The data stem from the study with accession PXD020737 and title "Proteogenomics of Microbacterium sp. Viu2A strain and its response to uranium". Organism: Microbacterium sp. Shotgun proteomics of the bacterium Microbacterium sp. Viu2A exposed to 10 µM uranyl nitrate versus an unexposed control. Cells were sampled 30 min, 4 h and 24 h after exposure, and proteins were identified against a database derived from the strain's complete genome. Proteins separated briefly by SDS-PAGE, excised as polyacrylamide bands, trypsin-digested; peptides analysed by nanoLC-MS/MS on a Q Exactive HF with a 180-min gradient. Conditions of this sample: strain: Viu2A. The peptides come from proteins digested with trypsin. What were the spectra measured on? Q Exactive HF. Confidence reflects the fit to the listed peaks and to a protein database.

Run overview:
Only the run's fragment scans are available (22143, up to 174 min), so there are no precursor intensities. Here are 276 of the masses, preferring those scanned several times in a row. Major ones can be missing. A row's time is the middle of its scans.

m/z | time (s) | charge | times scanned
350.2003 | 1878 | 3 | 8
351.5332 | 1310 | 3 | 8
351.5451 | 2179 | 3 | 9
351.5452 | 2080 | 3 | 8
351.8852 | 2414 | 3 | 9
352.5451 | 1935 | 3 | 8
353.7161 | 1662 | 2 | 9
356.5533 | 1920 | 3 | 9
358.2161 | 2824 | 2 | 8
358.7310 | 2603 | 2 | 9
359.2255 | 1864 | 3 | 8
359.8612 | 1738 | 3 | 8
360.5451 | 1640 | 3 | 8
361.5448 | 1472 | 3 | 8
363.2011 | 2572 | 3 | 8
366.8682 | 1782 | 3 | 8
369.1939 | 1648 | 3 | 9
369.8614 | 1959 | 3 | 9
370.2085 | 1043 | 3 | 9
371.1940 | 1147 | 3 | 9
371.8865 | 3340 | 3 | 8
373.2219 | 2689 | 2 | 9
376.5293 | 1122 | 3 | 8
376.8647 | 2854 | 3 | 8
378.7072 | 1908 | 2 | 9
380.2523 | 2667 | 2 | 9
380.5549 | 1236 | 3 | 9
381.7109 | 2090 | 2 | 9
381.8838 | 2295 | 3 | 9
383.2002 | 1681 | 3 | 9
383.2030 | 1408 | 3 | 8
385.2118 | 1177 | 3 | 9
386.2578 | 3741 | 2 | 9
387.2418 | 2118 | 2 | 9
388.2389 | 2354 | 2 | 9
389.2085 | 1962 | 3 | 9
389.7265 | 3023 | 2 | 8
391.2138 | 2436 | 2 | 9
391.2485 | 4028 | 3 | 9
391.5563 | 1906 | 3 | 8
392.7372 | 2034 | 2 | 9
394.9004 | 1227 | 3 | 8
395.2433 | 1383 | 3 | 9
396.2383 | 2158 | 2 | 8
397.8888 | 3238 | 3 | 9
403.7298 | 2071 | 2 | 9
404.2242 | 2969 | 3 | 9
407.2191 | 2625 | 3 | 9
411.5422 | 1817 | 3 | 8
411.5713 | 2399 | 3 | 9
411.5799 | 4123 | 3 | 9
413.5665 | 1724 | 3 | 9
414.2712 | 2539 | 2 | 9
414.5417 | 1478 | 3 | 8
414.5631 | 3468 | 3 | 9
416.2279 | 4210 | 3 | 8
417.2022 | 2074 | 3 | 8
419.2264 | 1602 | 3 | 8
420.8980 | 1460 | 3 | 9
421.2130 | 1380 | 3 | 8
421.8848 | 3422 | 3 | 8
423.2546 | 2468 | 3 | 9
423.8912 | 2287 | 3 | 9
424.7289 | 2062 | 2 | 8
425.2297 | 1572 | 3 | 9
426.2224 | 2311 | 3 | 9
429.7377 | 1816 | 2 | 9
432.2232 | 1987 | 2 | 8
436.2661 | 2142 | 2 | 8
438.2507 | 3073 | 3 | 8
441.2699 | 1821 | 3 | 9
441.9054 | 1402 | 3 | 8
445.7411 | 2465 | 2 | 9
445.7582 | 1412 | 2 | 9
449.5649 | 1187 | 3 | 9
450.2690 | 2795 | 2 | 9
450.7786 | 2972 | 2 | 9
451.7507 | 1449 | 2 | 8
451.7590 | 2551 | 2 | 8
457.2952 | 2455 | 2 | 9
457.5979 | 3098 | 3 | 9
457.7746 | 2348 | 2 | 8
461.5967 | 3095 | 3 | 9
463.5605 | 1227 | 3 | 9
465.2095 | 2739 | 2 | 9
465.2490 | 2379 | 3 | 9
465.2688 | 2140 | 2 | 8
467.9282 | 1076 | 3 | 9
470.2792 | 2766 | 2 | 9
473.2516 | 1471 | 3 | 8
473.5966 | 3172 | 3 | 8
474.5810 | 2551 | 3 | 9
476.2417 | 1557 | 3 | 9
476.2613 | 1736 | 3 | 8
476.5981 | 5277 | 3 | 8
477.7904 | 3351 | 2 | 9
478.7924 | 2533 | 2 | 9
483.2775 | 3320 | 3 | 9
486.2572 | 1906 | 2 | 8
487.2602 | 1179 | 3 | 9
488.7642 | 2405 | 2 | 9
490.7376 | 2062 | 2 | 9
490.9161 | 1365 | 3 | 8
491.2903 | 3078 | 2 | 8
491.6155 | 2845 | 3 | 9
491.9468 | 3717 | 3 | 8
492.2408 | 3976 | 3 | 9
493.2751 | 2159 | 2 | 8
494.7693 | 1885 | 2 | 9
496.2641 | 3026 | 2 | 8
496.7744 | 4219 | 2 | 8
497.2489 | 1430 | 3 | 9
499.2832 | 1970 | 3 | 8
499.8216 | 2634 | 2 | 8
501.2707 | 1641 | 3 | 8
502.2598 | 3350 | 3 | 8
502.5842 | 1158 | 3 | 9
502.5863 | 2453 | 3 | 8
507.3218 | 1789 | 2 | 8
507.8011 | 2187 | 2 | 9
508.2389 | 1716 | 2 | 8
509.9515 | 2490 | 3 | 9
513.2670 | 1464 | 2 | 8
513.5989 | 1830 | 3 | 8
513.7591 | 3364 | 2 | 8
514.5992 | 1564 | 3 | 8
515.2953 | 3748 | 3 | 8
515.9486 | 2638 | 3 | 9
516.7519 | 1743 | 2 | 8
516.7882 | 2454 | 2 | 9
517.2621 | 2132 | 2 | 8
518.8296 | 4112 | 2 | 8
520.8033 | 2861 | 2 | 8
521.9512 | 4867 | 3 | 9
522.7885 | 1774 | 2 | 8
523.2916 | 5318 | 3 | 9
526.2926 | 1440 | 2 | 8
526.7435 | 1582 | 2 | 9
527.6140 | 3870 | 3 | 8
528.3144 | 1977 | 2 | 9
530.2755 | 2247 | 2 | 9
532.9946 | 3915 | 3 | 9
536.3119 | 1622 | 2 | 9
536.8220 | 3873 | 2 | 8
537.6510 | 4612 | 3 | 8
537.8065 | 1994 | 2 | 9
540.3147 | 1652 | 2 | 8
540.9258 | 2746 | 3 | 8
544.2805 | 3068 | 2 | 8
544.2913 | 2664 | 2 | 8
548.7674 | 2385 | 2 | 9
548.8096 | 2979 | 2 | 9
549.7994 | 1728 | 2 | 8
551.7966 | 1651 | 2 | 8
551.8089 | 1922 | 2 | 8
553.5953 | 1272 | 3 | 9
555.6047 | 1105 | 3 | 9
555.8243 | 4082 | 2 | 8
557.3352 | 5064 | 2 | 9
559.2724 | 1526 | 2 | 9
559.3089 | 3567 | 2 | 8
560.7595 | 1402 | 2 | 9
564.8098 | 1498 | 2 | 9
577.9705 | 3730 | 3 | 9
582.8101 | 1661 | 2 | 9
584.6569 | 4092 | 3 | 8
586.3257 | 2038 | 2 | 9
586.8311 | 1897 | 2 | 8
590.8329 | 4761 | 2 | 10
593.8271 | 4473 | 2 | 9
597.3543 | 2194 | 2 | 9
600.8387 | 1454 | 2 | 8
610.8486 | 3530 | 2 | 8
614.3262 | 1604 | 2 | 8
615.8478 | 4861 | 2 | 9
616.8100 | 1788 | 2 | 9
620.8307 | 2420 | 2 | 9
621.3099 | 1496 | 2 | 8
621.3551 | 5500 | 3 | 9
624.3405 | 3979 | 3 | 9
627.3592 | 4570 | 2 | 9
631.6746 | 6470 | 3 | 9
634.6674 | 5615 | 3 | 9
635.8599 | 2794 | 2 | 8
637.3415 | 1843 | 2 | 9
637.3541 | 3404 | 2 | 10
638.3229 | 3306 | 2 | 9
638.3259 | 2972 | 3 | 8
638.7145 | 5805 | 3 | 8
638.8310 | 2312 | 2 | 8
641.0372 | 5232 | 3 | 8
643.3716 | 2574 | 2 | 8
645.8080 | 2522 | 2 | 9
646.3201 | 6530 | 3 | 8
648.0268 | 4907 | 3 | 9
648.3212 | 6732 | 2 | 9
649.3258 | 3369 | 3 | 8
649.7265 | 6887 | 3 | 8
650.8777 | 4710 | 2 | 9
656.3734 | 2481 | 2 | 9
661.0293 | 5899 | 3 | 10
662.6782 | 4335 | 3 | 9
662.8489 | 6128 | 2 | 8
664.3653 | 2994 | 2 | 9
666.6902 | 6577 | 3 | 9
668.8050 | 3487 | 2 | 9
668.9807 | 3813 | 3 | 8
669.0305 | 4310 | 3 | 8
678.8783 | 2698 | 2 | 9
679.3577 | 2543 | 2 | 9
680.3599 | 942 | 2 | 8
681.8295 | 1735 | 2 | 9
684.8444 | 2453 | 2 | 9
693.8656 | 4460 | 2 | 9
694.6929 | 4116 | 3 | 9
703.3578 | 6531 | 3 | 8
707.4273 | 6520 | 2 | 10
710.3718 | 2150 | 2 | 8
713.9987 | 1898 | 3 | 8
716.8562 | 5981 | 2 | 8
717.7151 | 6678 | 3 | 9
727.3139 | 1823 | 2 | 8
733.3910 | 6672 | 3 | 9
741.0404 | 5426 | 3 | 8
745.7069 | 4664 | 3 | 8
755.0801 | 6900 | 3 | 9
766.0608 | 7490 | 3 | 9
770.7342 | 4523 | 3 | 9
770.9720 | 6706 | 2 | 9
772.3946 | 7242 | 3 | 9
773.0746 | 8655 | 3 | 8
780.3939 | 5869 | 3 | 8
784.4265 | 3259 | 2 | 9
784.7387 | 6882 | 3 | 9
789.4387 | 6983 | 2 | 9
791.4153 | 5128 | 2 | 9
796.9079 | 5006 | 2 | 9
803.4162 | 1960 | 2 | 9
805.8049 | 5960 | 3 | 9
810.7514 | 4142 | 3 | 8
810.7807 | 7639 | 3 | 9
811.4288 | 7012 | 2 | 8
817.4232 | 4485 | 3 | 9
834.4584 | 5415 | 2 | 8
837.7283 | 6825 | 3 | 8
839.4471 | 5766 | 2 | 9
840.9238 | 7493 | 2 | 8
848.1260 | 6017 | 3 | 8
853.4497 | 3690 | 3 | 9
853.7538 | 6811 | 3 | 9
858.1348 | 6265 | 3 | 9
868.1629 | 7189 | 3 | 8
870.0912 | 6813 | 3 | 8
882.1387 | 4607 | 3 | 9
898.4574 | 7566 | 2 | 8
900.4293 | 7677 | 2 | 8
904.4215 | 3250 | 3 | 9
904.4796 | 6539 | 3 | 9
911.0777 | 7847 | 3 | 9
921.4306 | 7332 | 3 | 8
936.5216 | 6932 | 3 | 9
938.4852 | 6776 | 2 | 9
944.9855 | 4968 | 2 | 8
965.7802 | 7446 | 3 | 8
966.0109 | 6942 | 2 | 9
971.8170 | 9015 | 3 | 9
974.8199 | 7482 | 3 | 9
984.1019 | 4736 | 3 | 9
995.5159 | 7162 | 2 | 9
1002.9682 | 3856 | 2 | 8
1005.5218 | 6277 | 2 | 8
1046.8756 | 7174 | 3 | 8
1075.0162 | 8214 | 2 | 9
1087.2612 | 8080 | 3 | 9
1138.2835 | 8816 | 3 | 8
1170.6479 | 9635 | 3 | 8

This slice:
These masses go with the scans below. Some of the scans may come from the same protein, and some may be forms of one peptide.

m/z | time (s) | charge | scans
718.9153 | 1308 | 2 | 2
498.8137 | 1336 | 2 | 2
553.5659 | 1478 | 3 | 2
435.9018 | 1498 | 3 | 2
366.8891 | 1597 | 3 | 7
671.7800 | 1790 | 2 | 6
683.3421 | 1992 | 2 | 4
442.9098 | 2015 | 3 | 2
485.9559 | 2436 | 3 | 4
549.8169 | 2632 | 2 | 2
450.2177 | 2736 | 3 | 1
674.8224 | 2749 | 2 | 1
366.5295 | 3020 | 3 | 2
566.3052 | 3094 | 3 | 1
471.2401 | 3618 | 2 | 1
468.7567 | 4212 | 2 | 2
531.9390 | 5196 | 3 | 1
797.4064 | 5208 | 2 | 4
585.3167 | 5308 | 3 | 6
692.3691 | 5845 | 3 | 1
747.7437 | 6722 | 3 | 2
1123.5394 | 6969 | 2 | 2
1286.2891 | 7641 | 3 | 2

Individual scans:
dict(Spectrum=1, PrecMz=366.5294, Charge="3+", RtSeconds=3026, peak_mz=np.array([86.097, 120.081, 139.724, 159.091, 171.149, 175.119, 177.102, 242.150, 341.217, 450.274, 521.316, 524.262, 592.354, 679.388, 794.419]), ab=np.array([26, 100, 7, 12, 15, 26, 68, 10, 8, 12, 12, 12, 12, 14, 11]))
Matched peaks:
Imm-F: 120.081
a2: 177.102
y1: 175.119
y6: 679.388
y4: 521.316
y5: 592.354
y7: 794.419
Proposed sequence: GFVDSAFAKR
Probability: 0.99
Source protein: Aminomethyltransferase (gcvT, A0A4Y4B4X4, Microbacterium maritypicum)

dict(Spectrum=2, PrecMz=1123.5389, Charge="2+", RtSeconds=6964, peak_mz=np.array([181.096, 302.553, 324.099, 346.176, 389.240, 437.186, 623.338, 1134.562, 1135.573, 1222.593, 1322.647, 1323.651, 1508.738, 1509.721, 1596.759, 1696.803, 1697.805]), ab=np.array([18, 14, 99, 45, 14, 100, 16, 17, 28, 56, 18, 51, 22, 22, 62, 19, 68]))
Matched peaks:
b3: 437.186
b2: 324.099
y15: 1696.803
y12: 1322.647
y10: 1134.562
y5: 623.338
y3: 389.240
Proposed sequence: YC[Carbamidomethyl]LITSWTSGPELDAYIEK
Probability: 0.90
Source protein: Uncharacterized protein (F6W70_09220, A0A4Y4B7N7, Microbacterium maritypicum)

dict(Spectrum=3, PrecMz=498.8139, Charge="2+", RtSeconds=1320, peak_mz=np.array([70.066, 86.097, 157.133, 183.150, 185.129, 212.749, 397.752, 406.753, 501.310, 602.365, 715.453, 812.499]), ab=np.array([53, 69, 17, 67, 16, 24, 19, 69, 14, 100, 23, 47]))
Matched peaks:
y5: 602.365
Imm-L/I: 86.097
y7²⁺: 406.753
Imm-P: 70.066
y7: 812.499
y6: 715.453
y7-H2O²⁺: 397.752
a2: 157.133
b2: 185.129
y4: 501.310
Proposed sequence: IAPLTTKPR
Probability: 0.99
Source protein: Pyruvate kinase (pyk, A0AAD4A091, Microbacterium maritypicum)

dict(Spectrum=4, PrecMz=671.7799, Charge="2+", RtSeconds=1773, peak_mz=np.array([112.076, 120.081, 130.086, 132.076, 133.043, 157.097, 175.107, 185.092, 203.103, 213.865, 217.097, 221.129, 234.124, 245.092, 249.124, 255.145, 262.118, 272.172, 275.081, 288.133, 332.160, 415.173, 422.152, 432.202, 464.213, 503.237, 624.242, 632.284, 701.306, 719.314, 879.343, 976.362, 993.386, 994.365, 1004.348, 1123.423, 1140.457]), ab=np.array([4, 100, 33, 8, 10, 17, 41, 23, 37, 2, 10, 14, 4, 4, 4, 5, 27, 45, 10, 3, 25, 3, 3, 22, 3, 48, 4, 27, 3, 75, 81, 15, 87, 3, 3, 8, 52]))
Matched peaks:
Imm-F: 120.081
y8: 993.386
y7: 879.343
y6: 719.314
y9: 1140.457
y4: 503.237
y2: 272.172
a2: 175.107
b2: 203.103
internal FN: 262.118
y5: 632.284
b3-H2O: 332.160
b2-H2O: 185.092
y3: 432.202
y8-NH3: 976.362
internal TF-CO: 221.129
Imm-C(cam): 133.043
internal NC[Carbamidomethyl]: 275.081
y9-NH3: 1123.423
y2-NH3: 255.145
internal TF: 249.124
internal FN-CO: 234.124
b5: 624.242
b4: 464.213
y6-H2O: 701.306
y3-NH3: 415.173
internal FNC[Carbamidomethyl]: 422.152
Proposed sequence: TTFNC[Carbamidomethyl]SEAC[Carbamidomethyl]PR
Probability: 0.99
Source protein: Succinate dehydrogenase iron-sulfur subunit (NMQ05_06185, A0ACD4B9V7, Microbacterium maritypicum)

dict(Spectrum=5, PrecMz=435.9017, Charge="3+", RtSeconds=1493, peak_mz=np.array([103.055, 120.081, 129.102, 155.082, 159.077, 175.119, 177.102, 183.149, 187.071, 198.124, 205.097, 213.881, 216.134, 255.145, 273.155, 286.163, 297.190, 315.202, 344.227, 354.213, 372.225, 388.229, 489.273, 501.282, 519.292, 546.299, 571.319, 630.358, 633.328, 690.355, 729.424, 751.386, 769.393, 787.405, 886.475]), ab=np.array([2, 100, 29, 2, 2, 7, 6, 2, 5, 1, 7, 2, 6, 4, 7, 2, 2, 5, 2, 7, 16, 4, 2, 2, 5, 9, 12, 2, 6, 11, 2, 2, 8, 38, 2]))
Matched peaks:
Imm-F: 120.081
y8: 787.405
internal GSKV: 372.225
y7: 690.355
y5: 546.299
y8-H2O: 769.393
b2: 205.097
internal GSK: 273.155
y1: 175.119
internal SK: 216.134
y6: 633.328
a2: 177.102
b5: 519.292
internal SKV: 315.202
y3: 388.229
internal GSK-H2O: 255.145
y4: 489.273
internal PG: 155.082
internal GT: 159.077
y9: 886.475
internal SKV-H2O: 297.190
b5-H2O: 501.282
internal SK-H2O: 198.124
Proposed sequence: FGSKVPGSGTNVR
Probability: 0.99
Source protein: Glucose-6-phosphate dehydrogenase (zwf, A0ACD4BAP3, Microbacterium maritypicum)

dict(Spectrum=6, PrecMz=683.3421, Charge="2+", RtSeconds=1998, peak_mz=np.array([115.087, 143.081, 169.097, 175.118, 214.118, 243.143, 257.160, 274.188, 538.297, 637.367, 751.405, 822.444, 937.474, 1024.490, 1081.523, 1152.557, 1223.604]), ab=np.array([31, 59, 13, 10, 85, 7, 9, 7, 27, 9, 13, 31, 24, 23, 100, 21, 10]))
Matched peaks:
y10: 1081.523
b3: 214.118
b2: 143.081
a2: 115.087
y7: 822.444
y4: 538.297
y8: 937.474
y9: 1024.490
y11: 1152.557
y6: 751.405
y12: 1223.604
y1: 175.118
y2-NH3: 257.160
y5: 637.367
y2: 274.188
Proposed sequence: AAAAGSDANVTYVR
Probability: 0.75
Could also be: something unlisted - 0.25

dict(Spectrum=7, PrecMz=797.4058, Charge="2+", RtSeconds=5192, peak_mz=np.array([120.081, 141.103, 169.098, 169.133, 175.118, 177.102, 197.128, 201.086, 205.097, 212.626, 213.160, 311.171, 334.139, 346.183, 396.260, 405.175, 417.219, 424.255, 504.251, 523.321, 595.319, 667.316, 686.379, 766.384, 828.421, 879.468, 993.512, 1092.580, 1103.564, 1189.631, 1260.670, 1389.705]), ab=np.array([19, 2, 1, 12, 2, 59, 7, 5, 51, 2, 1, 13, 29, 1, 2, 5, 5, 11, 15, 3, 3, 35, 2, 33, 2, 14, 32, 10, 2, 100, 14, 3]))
Matched peaks:
y11: 1189.631
a2: 177.102
b2: 205.097
y6: 667.316
y7: 766.384
y9: 993.512
b3: 334.139
Imm-F: 120.081
y5: 504.251
y8: 879.468
y12: 1260.670
internal PVN: 311.171
internal PV-CO: 169.133
internal PVNL: 424.255
y10: 1092.580
internal PV: 197.128
internal EA: 201.086
b4: 405.175
y4: 417.219
y13: 1389.705
y11²⁺: 595.319
internal PVNLV: 523.321
y1: 175.118
b8: 828.421
internal AP-CO: 141.103
y3: 346.183
internal LV: 213.160
internal AP: 169.098
Proposed sequence: GFEAPVNLVYSAGNR
Probability: 0.99
Source protein: Type I glutamate--ammonia ligase (glnA, A0ACD4BAB0, Microbacterium maritypicum)

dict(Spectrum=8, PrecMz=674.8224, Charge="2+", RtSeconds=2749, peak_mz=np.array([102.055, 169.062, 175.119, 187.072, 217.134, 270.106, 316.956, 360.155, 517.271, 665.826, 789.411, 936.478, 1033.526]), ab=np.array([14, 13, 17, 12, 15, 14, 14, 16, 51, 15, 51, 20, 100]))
Matched peaks:
y8: 1033.526
y6: 789.411
y8²⁺: 517.271
y7: 936.478
y1: 175.119
internal PFD: 360.155
a1: 102.055
b2-H2O: 169.062
b2: 187.072
Proposed sequence: EGEPFDEELKR
Probability: 0.99
Source protein: ABC transporter substrate-binding protein (F6W70_13110, A0AAD3X151, Microbacterium maritypicum)

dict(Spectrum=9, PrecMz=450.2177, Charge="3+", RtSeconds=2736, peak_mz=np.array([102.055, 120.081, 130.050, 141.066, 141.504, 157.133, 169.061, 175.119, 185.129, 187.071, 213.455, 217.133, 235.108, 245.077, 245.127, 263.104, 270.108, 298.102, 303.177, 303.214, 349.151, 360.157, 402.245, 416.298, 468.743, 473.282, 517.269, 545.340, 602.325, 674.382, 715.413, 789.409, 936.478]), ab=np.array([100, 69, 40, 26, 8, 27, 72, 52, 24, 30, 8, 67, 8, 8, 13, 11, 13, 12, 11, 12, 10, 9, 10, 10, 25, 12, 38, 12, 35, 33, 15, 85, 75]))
Same neutral mass as scan 8, in a different charge state and at about the same time. Recurring here: that scan's b2, y1, y6, y7 and y8²⁺.
Matched peaks:
a1: 102.055
y6: 789.409
y7: 936.478
b2-H2O: 169.061
Imm-F: 120.081
internal PF-CO: 217.133
y1: 175.119
y8²⁺: 517.269
y5: 674.382
b2: 187.071
y7²⁺: 468.743
internal PF: 245.127
y2: 303.214
y4: 545.340
b3-H2O: 298.102
internal FD: 263.104
y3: 416.298
internal PFD: 360.157
internal FD-CO: 235.108
internal DE: 245.077
Proposed sequence: EGEPFDEELKR
Probability: 0.99
Source protein: ABC transporter substrate-binding protein (F6W70_13110, A0AAD3X151, Microbacterium maritypicum)
Probably mixed in: ALIEAVGAR (2+), giving b2 185.129, y3 303.177, y4 402.245, y5 473.282, y6 602.325, y7 715.413

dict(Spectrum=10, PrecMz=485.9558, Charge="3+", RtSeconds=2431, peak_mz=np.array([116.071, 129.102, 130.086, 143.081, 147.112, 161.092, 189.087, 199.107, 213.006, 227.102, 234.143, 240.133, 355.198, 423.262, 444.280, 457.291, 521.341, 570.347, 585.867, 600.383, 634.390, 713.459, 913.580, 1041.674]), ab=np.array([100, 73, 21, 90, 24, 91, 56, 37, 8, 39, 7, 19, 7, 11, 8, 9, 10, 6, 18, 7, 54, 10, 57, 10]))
Matched peaks:
a2: 161.092
y1-H2O: 129.102
y8: 913.580
b2: 189.087
y11²⁺: 634.390
internal PE: 227.102
internal TP: 199.107
y1: 147.112
y1-NH3: 130.086
y10²⁺: 585.867
y11³⁺: 423.262
y9: 1041.674
y6: 713.459
y9²⁺: 521.341
y8²⁺: 457.291
y4: 444.280
y2: 234.143
y5: 600.383
internal PEK: 355.198
Proposed sequence: STPEKSLLRPLSK
Probability: 0.99
Source protein: 50S ribosomal protein L2 (rplB, A0ACD4B3S3, Microbacterium maritypicum)

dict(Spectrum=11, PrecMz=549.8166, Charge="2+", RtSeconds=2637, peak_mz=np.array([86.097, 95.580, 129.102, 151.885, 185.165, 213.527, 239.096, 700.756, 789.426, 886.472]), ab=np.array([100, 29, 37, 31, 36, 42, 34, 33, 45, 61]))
Matched peaks:
Imm-L/I: 86.097
y8: 886.472
y7: 789.426
a2: 185.165
Proposed sequence: VIPSLTNQAR
Probability: 0.60
Could also be: something unlisted - 0.40
Source protein: Integral membrane protein (MLI01_28290, A0A4Y4BC79, Microbacterium maritypicum), if the peptide is right

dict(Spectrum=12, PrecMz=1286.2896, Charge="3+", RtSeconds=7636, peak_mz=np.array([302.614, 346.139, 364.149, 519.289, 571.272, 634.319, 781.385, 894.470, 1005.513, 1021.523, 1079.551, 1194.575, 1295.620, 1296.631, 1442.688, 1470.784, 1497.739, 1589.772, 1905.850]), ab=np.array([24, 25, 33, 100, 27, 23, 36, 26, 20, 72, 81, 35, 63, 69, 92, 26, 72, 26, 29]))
Matched peaks:
y5: 519.289
y13: 1442.688
y10: 1079.551
b13: 1497.739
y12 iso1: 1296.631
y12: 1295.620
y7: 781.385
y11: 1194.575
b3: 364.149
internal PASTVD: 571.272
y14: 1589.772
y8: 894.470
b3-H2O: 346.139
y6: 634.319
y9-NH3: 1005.513
Proposed sequence: FTDLPGVQQHFNIPASTVDEAFFTDGQLFDGSSIR
Probability: 0.90
Source protein: Type I glutamate--ammonia ligase (glnA, A0ACD4BAB0, Microbacterium maritypicum)

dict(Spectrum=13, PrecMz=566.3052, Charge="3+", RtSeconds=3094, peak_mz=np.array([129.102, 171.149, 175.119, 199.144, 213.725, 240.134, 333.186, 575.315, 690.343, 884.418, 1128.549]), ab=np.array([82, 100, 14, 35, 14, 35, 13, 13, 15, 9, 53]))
Matched peaks:
a2: 171.149
y10: 1128.549
b2: 199.144
y6: 690.343
y1: 175.119
y3: 333.186
y5: 575.315
y8: 884.418
Proposed sequence: VVIEKPFGHDLESAR
Probability: 0.99
Source protein: Glucose-6-phosphate dehydrogenase (zwf, A0ACD4BAP3, Microbacterium maritypicum)

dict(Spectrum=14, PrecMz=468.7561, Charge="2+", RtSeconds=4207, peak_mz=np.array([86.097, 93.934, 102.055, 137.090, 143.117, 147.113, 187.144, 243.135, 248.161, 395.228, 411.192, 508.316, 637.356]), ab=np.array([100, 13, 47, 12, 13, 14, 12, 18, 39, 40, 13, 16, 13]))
Matched peaks:
Imm-L/I: 86.097
a1: 102.055
y3: 395.228
y2: 248.161
internal LE: 243.135
y4: 508.316
y1: 147.113
y5: 637.356
b4-H2O: 411.192
Proposed sequence: EGLEIFTK
Probability: 0.99
Source protein: Aldo/keto reductase family protein (NMQ05_16150, A0ACD4B5G6, Microbacterium maritypicum)

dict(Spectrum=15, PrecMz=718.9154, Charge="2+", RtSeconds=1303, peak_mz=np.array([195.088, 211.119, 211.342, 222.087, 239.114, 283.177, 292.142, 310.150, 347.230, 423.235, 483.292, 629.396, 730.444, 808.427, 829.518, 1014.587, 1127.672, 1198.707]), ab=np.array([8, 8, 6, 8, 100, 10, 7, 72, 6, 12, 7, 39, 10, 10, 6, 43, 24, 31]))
Matched peaks:
b2: 239.114
b3: 310.150
y10: 1014.587
y6: 629.396
y12: 1198.707
y11: 1127.672
b4: 423.235
b8: 808.427
internal PGK: 283.177
y7: 730.444
a2: 211.119
internal PGKVT: 483.292
b3-H2O: 292.142
y3: 347.230
y8: 829.518
Proposed sequence: THAIGQVTPGKVTK
Probability: 0.99
Source protein: 30S ribosomal protein S1 (rpsA, A0ACD4B9M4, Microbacterium maritypicum)

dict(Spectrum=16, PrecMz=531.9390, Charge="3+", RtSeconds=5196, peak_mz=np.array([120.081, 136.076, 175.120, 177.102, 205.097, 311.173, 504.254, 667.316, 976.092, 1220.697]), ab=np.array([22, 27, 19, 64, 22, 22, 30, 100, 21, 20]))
Same neutral mass as scan 7, in a different charge state and at about the same time. Shared peaks include that scan's b2, y1, y5 and y6.
Matched peaks:
y6: 667.316
a2: 177.102
y5: 504.254
Imm-Y: 136.076
b2: 205.097
internal PVN: 311.173
Imm-F: 120.081
y1: 175.120
Proposed sequence: GFEAPVNLVYSAGNR
Probability: 0.90
Source protein: Type I glutamate--ammonia ligase (glnA, A0ACD4BAB0, Microbacterium maritypicum)

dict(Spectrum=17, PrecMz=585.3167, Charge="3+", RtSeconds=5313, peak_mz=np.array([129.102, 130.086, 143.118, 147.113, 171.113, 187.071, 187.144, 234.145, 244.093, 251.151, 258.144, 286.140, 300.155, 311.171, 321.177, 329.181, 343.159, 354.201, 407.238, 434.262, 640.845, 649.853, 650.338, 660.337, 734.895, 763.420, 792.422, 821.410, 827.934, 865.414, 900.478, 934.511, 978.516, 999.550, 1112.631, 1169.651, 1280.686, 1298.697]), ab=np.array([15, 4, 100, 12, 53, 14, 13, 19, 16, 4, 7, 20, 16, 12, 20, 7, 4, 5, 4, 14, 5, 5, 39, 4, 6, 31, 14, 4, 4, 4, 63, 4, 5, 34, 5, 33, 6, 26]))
Matched peaks:
a2: 143.118
y8: 900.478
b2: 171.113
y6: 650.338
y9: 999.550
y11: 1169.651
y7: 763.420
y12: 1298.697
y3: 321.177
b3: 286.140
y2: 234.145
internal ADG: 244.093
internal GIE: 300.155
y1-H2O: 129.102
y4: 434.262
internal AD: 187.071
y15²⁺: 792.422
y1: 147.113
a3: 258.144
y12-H2O: 1280.686
y12²⁺: 649.853
y10: 1112.631
y12-H2O²⁺: 640.845
y16²⁺: 827.934
y1-NH3: 130.086
internal HI: 251.151
internal GLVH: 407.238
b4: 343.159
Proposed sequence: VADGIEGLVHISELSSK
Probability: 0.99
Source protein: 30S ribosomal protein S1 (rpsA, A0ACD4B9M4, Microbacterium maritypicum)

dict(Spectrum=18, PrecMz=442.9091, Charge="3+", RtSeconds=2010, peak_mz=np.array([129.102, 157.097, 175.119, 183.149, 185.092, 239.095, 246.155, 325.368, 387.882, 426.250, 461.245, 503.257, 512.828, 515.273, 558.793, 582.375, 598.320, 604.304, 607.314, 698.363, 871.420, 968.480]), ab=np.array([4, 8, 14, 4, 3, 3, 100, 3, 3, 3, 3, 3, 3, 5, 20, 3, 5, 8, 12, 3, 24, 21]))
Matched peaks:
y2: 246.155
y10²⁺: 558.793
y1: 175.119
y11²⁺: 607.314
internal PS-CO: 157.097
y9²⁺: 515.273
a2: 183.149
internal PS: 185.092
Proposed sequence: LPSGEIRNVDAR
Probability: 0.90
Source protein: 50S ribosomal protein L2 (rplB, A0ACD4B3S3, Microbacterium maritypicum)

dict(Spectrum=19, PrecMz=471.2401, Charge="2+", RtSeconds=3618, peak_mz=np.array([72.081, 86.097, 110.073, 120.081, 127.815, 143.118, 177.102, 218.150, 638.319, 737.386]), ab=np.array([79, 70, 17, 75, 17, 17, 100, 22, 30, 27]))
Matched peaks:
a2: 177.102
Imm-V: 72.081
Imm-F: 120.081
y6: 638.319
y7: 737.386
y2: 218.150
Proposed sequence: GFVDSAFAK
Probability: 0.90
Source protein: Aminomethyltransferase (gcvT, A0A4Y4B4X4, Microbacterium maritypicum)

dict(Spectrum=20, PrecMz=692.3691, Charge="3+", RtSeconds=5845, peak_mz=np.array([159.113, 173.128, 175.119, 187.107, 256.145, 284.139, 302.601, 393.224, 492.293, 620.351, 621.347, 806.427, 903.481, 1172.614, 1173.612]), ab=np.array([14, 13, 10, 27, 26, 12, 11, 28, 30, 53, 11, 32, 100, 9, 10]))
Matched peaks:
y7: 903.481
y5: 620.351
y6: 806.427
y4: 492.293
y3: 393.224
b2: 187.107
internal PW-CO: 256.145
a2: 159.113
internal PW: 284.139
b11 iso1: 1173.612
y1: 175.119
b11: 1172.614
Proposed sequence: VSLSLKATQEDPWQVFAR
Probability: 0.90
Source protein: 30S ribosomal protein S1 (rpsA, A0ACD4B9M4, Microbacterium maritypicum)

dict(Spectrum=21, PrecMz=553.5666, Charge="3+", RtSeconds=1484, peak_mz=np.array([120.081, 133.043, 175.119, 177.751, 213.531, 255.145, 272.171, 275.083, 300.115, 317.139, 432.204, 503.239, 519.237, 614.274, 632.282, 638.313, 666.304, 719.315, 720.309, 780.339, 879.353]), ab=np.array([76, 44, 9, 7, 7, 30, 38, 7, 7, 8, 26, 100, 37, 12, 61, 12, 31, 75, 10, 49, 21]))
Against scan 4, the neutral mass is about 316.13 Da heavier. Recurring here: that scan's y2, y3, y4, y5, y6 and y7. Moved by the same mass: scan 4's b2 to 519.237 (b4 here), b4 to 780.339 (b6 here).
Matched peaks:
y4: 503.239
Imm-F: 120.081
y6: 719.315
y5: 632.282
b6: 780.339
a1: 133.043
y2: 272.171
b4: 519.237
b5: 666.304
y2-NH3: 255.145
y3: 432.204
y7: 879.353
a5: 638.313
y5-H2O: 614.274
y1: 175.119
b2: 317.139
internal NC[Carbamidomethyl]: 275.083
b2-NH3: 300.115
Proposed sequence: C[Carbamidomethyl]RTTFNC[Carbamidomethyl]SEAC[Carbamidomethyl]PR
Probability: 0.99
Source protein: Succinate dehydrogenase iron-sulfur subunit (NMQ05_06185, A0ACD4B9V7, Microbacterium maritypicum)

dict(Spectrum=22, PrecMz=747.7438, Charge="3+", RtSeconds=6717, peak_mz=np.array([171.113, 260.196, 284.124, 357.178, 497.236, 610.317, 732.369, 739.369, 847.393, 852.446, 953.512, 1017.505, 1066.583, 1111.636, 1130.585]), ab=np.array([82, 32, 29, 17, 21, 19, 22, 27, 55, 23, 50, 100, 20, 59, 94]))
Matched peaks:
b9: 1017.505
b10: 1130.585
b2: 171.113
y10: 1111.636
b9-CH4SO: 953.512
y2: 260.196
internal PAD: 284.124
internal PADVN: 497.236
b10-CH4SO: 1066.583
internal PADVNI: 610.317
internal NIE: 357.178
Proposed sequence: AVDSLM[Oxidation]RLDLPADVNIEIKL
Probability: 0.60
Could also be: something unlisted - 0.40
Source protein: 30S ribosomal protein S10 (rpsJ, A0ACD4B4C1, Microbacterium maritypicum), if the peptide is right

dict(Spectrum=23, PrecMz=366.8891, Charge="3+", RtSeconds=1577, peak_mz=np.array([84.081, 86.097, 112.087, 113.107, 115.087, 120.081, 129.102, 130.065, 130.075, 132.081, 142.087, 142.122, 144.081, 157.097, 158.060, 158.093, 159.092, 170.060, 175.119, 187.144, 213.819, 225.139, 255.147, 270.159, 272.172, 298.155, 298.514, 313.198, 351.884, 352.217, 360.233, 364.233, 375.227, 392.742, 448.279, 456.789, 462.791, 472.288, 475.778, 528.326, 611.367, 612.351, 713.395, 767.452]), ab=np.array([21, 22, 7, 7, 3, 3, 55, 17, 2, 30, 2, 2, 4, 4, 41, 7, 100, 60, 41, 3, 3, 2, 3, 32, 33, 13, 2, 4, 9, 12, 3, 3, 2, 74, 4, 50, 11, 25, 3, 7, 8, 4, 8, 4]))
Matched peaks:
Imm-W: 159.092
y7²⁺: 392.742
internal GV-CO: 129.102
y8²⁺: 456.789
y1: 175.119
y4: 472.288
Imm-K-NH3: 84.081
b2-NH3: 298.155
y5-NH3: 611.367
Imm-R-NH3: 112.087
b2²⁺: 158.093
internal GVR: 313.198
y8-NH3²⁺: 448.279
internal GV: 157.097
y7-NH3: 767.452
y6²⁺: 364.233
Proposed sequence: WKGVRPTVR
Probability: 0.99
Source protein: 50S ribosomal protein L2 (rplB, A0ACD4B3S3, Microbacterium maritypicum)

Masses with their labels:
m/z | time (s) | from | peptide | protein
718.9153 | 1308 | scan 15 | THAIGQVTPGKVTK | rpsA
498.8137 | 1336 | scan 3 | IAPLTTKPR | pyk
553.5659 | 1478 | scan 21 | C[Carbamidomethyl]RTTFNC[Carbamidomethyl]SEAC[Carbamidomethyl]PR | Succinate dehydrogenase iron-sulfur subunit (A0ACD4B9V7)
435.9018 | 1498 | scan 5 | FGSKVPGSGTNVR | zwf
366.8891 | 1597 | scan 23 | WKGVRPTVR | rplB
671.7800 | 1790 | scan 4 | TTFNC[Carbamidomethyl]SEAC[Carbamidomethyl]PR | Succinate dehydrogenase iron-sulfur subunit (A0ACD4B9V7)
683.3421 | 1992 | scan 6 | AAAAGSDANVTYVR (uncertain) | -
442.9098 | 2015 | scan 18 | LPSGEIRNVDAR | rplB
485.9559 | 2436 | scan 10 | STPEKSLLRPLSK | rplB
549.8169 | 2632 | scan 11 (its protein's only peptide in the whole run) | VIPSLTNQAR (uncertain) | Integral membrane protein (A0A4Y4BC79), if the peptide is right (rests on one peptide)
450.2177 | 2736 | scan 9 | EGEPFDEELKR | ABC transporter substrate-binding protein (A0AAD3X151)
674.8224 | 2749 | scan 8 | EGEPFDEELKR | ABC transporter substrate-binding protein (A0AAD3X151)
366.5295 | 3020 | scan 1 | GFVDSAFAKR | gcvT
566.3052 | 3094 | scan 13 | VVIEKPFGHDLESAR | zwf
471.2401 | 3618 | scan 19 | GFVDSAFAK | gcvT
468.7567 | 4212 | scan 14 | EGLEIFTK | Aldo/keto reductase family protein (A0ACD4B5G6)
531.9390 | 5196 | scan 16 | GFEAPVNLVYSAGNR | glnA
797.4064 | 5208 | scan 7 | GFEAPVNLVYSAGNR | glnA
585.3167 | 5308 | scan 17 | VADGIEGLVHISELSSK | rpsA
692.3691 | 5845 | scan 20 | VSLSLKATQEDPWQVFAR | rpsA
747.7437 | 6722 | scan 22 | AVDSLM[Oxidation]RLDLPADVNIEIKL (uncertain) | rpsJ, if the peptide is right
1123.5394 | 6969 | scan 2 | YC[Carbamidomethyl]LITSWTSGPELDAYIEK | Uncharacterized protein (A0A4Y4B7N7)
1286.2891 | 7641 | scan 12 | FTDLPGVQQHFNIPASTVDEAFFTDGQLFDGSSIR | glnA

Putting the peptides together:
- Scans 1 and 19: 2 peptides of Aminomethyltransferase (gcvT, A0A4Y4B4X4, Microbacterium maritypicum). These scans cover residues 120-129 of its 400 residues.
- Scans 4 and 21: 2 peptides of Succinate dehydrogenase iron-sulfur subunit (NMQ05_06185, A0ACD4B9V7, Microbacterium maritypicum). These scans cover residues 223-235 of its 255 residues.
- Scans 5 and 13: 2 peptides of Glucose-6-phosphate dehydrogenase (zwf, A0ACD4BAP3, Microbacterium maritypicum). These scans cover residues 173-187 and 415-427 of its 516 residues.
- Scans 7, 12 and 16: 2 peptides of Type I glutamate--ammonia ligase (glnA, A0ACD4BAB0, Microbacterium maritypicum). These scans cover residues 24-58 and 329-343 of its 474 residues.
- Scans 10, 18 and 23: 3 peptides of 50S ribosomal protein L2 (rplB, A0ACD4B3S3, Microbacterium maritypicum). These scans cover residues 27-39, 177-188 and 214-222 of its 279 residues.
- Scans 15, 17 and 20: 3 peptides of 30S ribosomal protein S1 (rpsA, A0ACD4B9M4, Microbacterium maritypicum). These scans cover residues 274-305 and 315-331 of its 484 residues.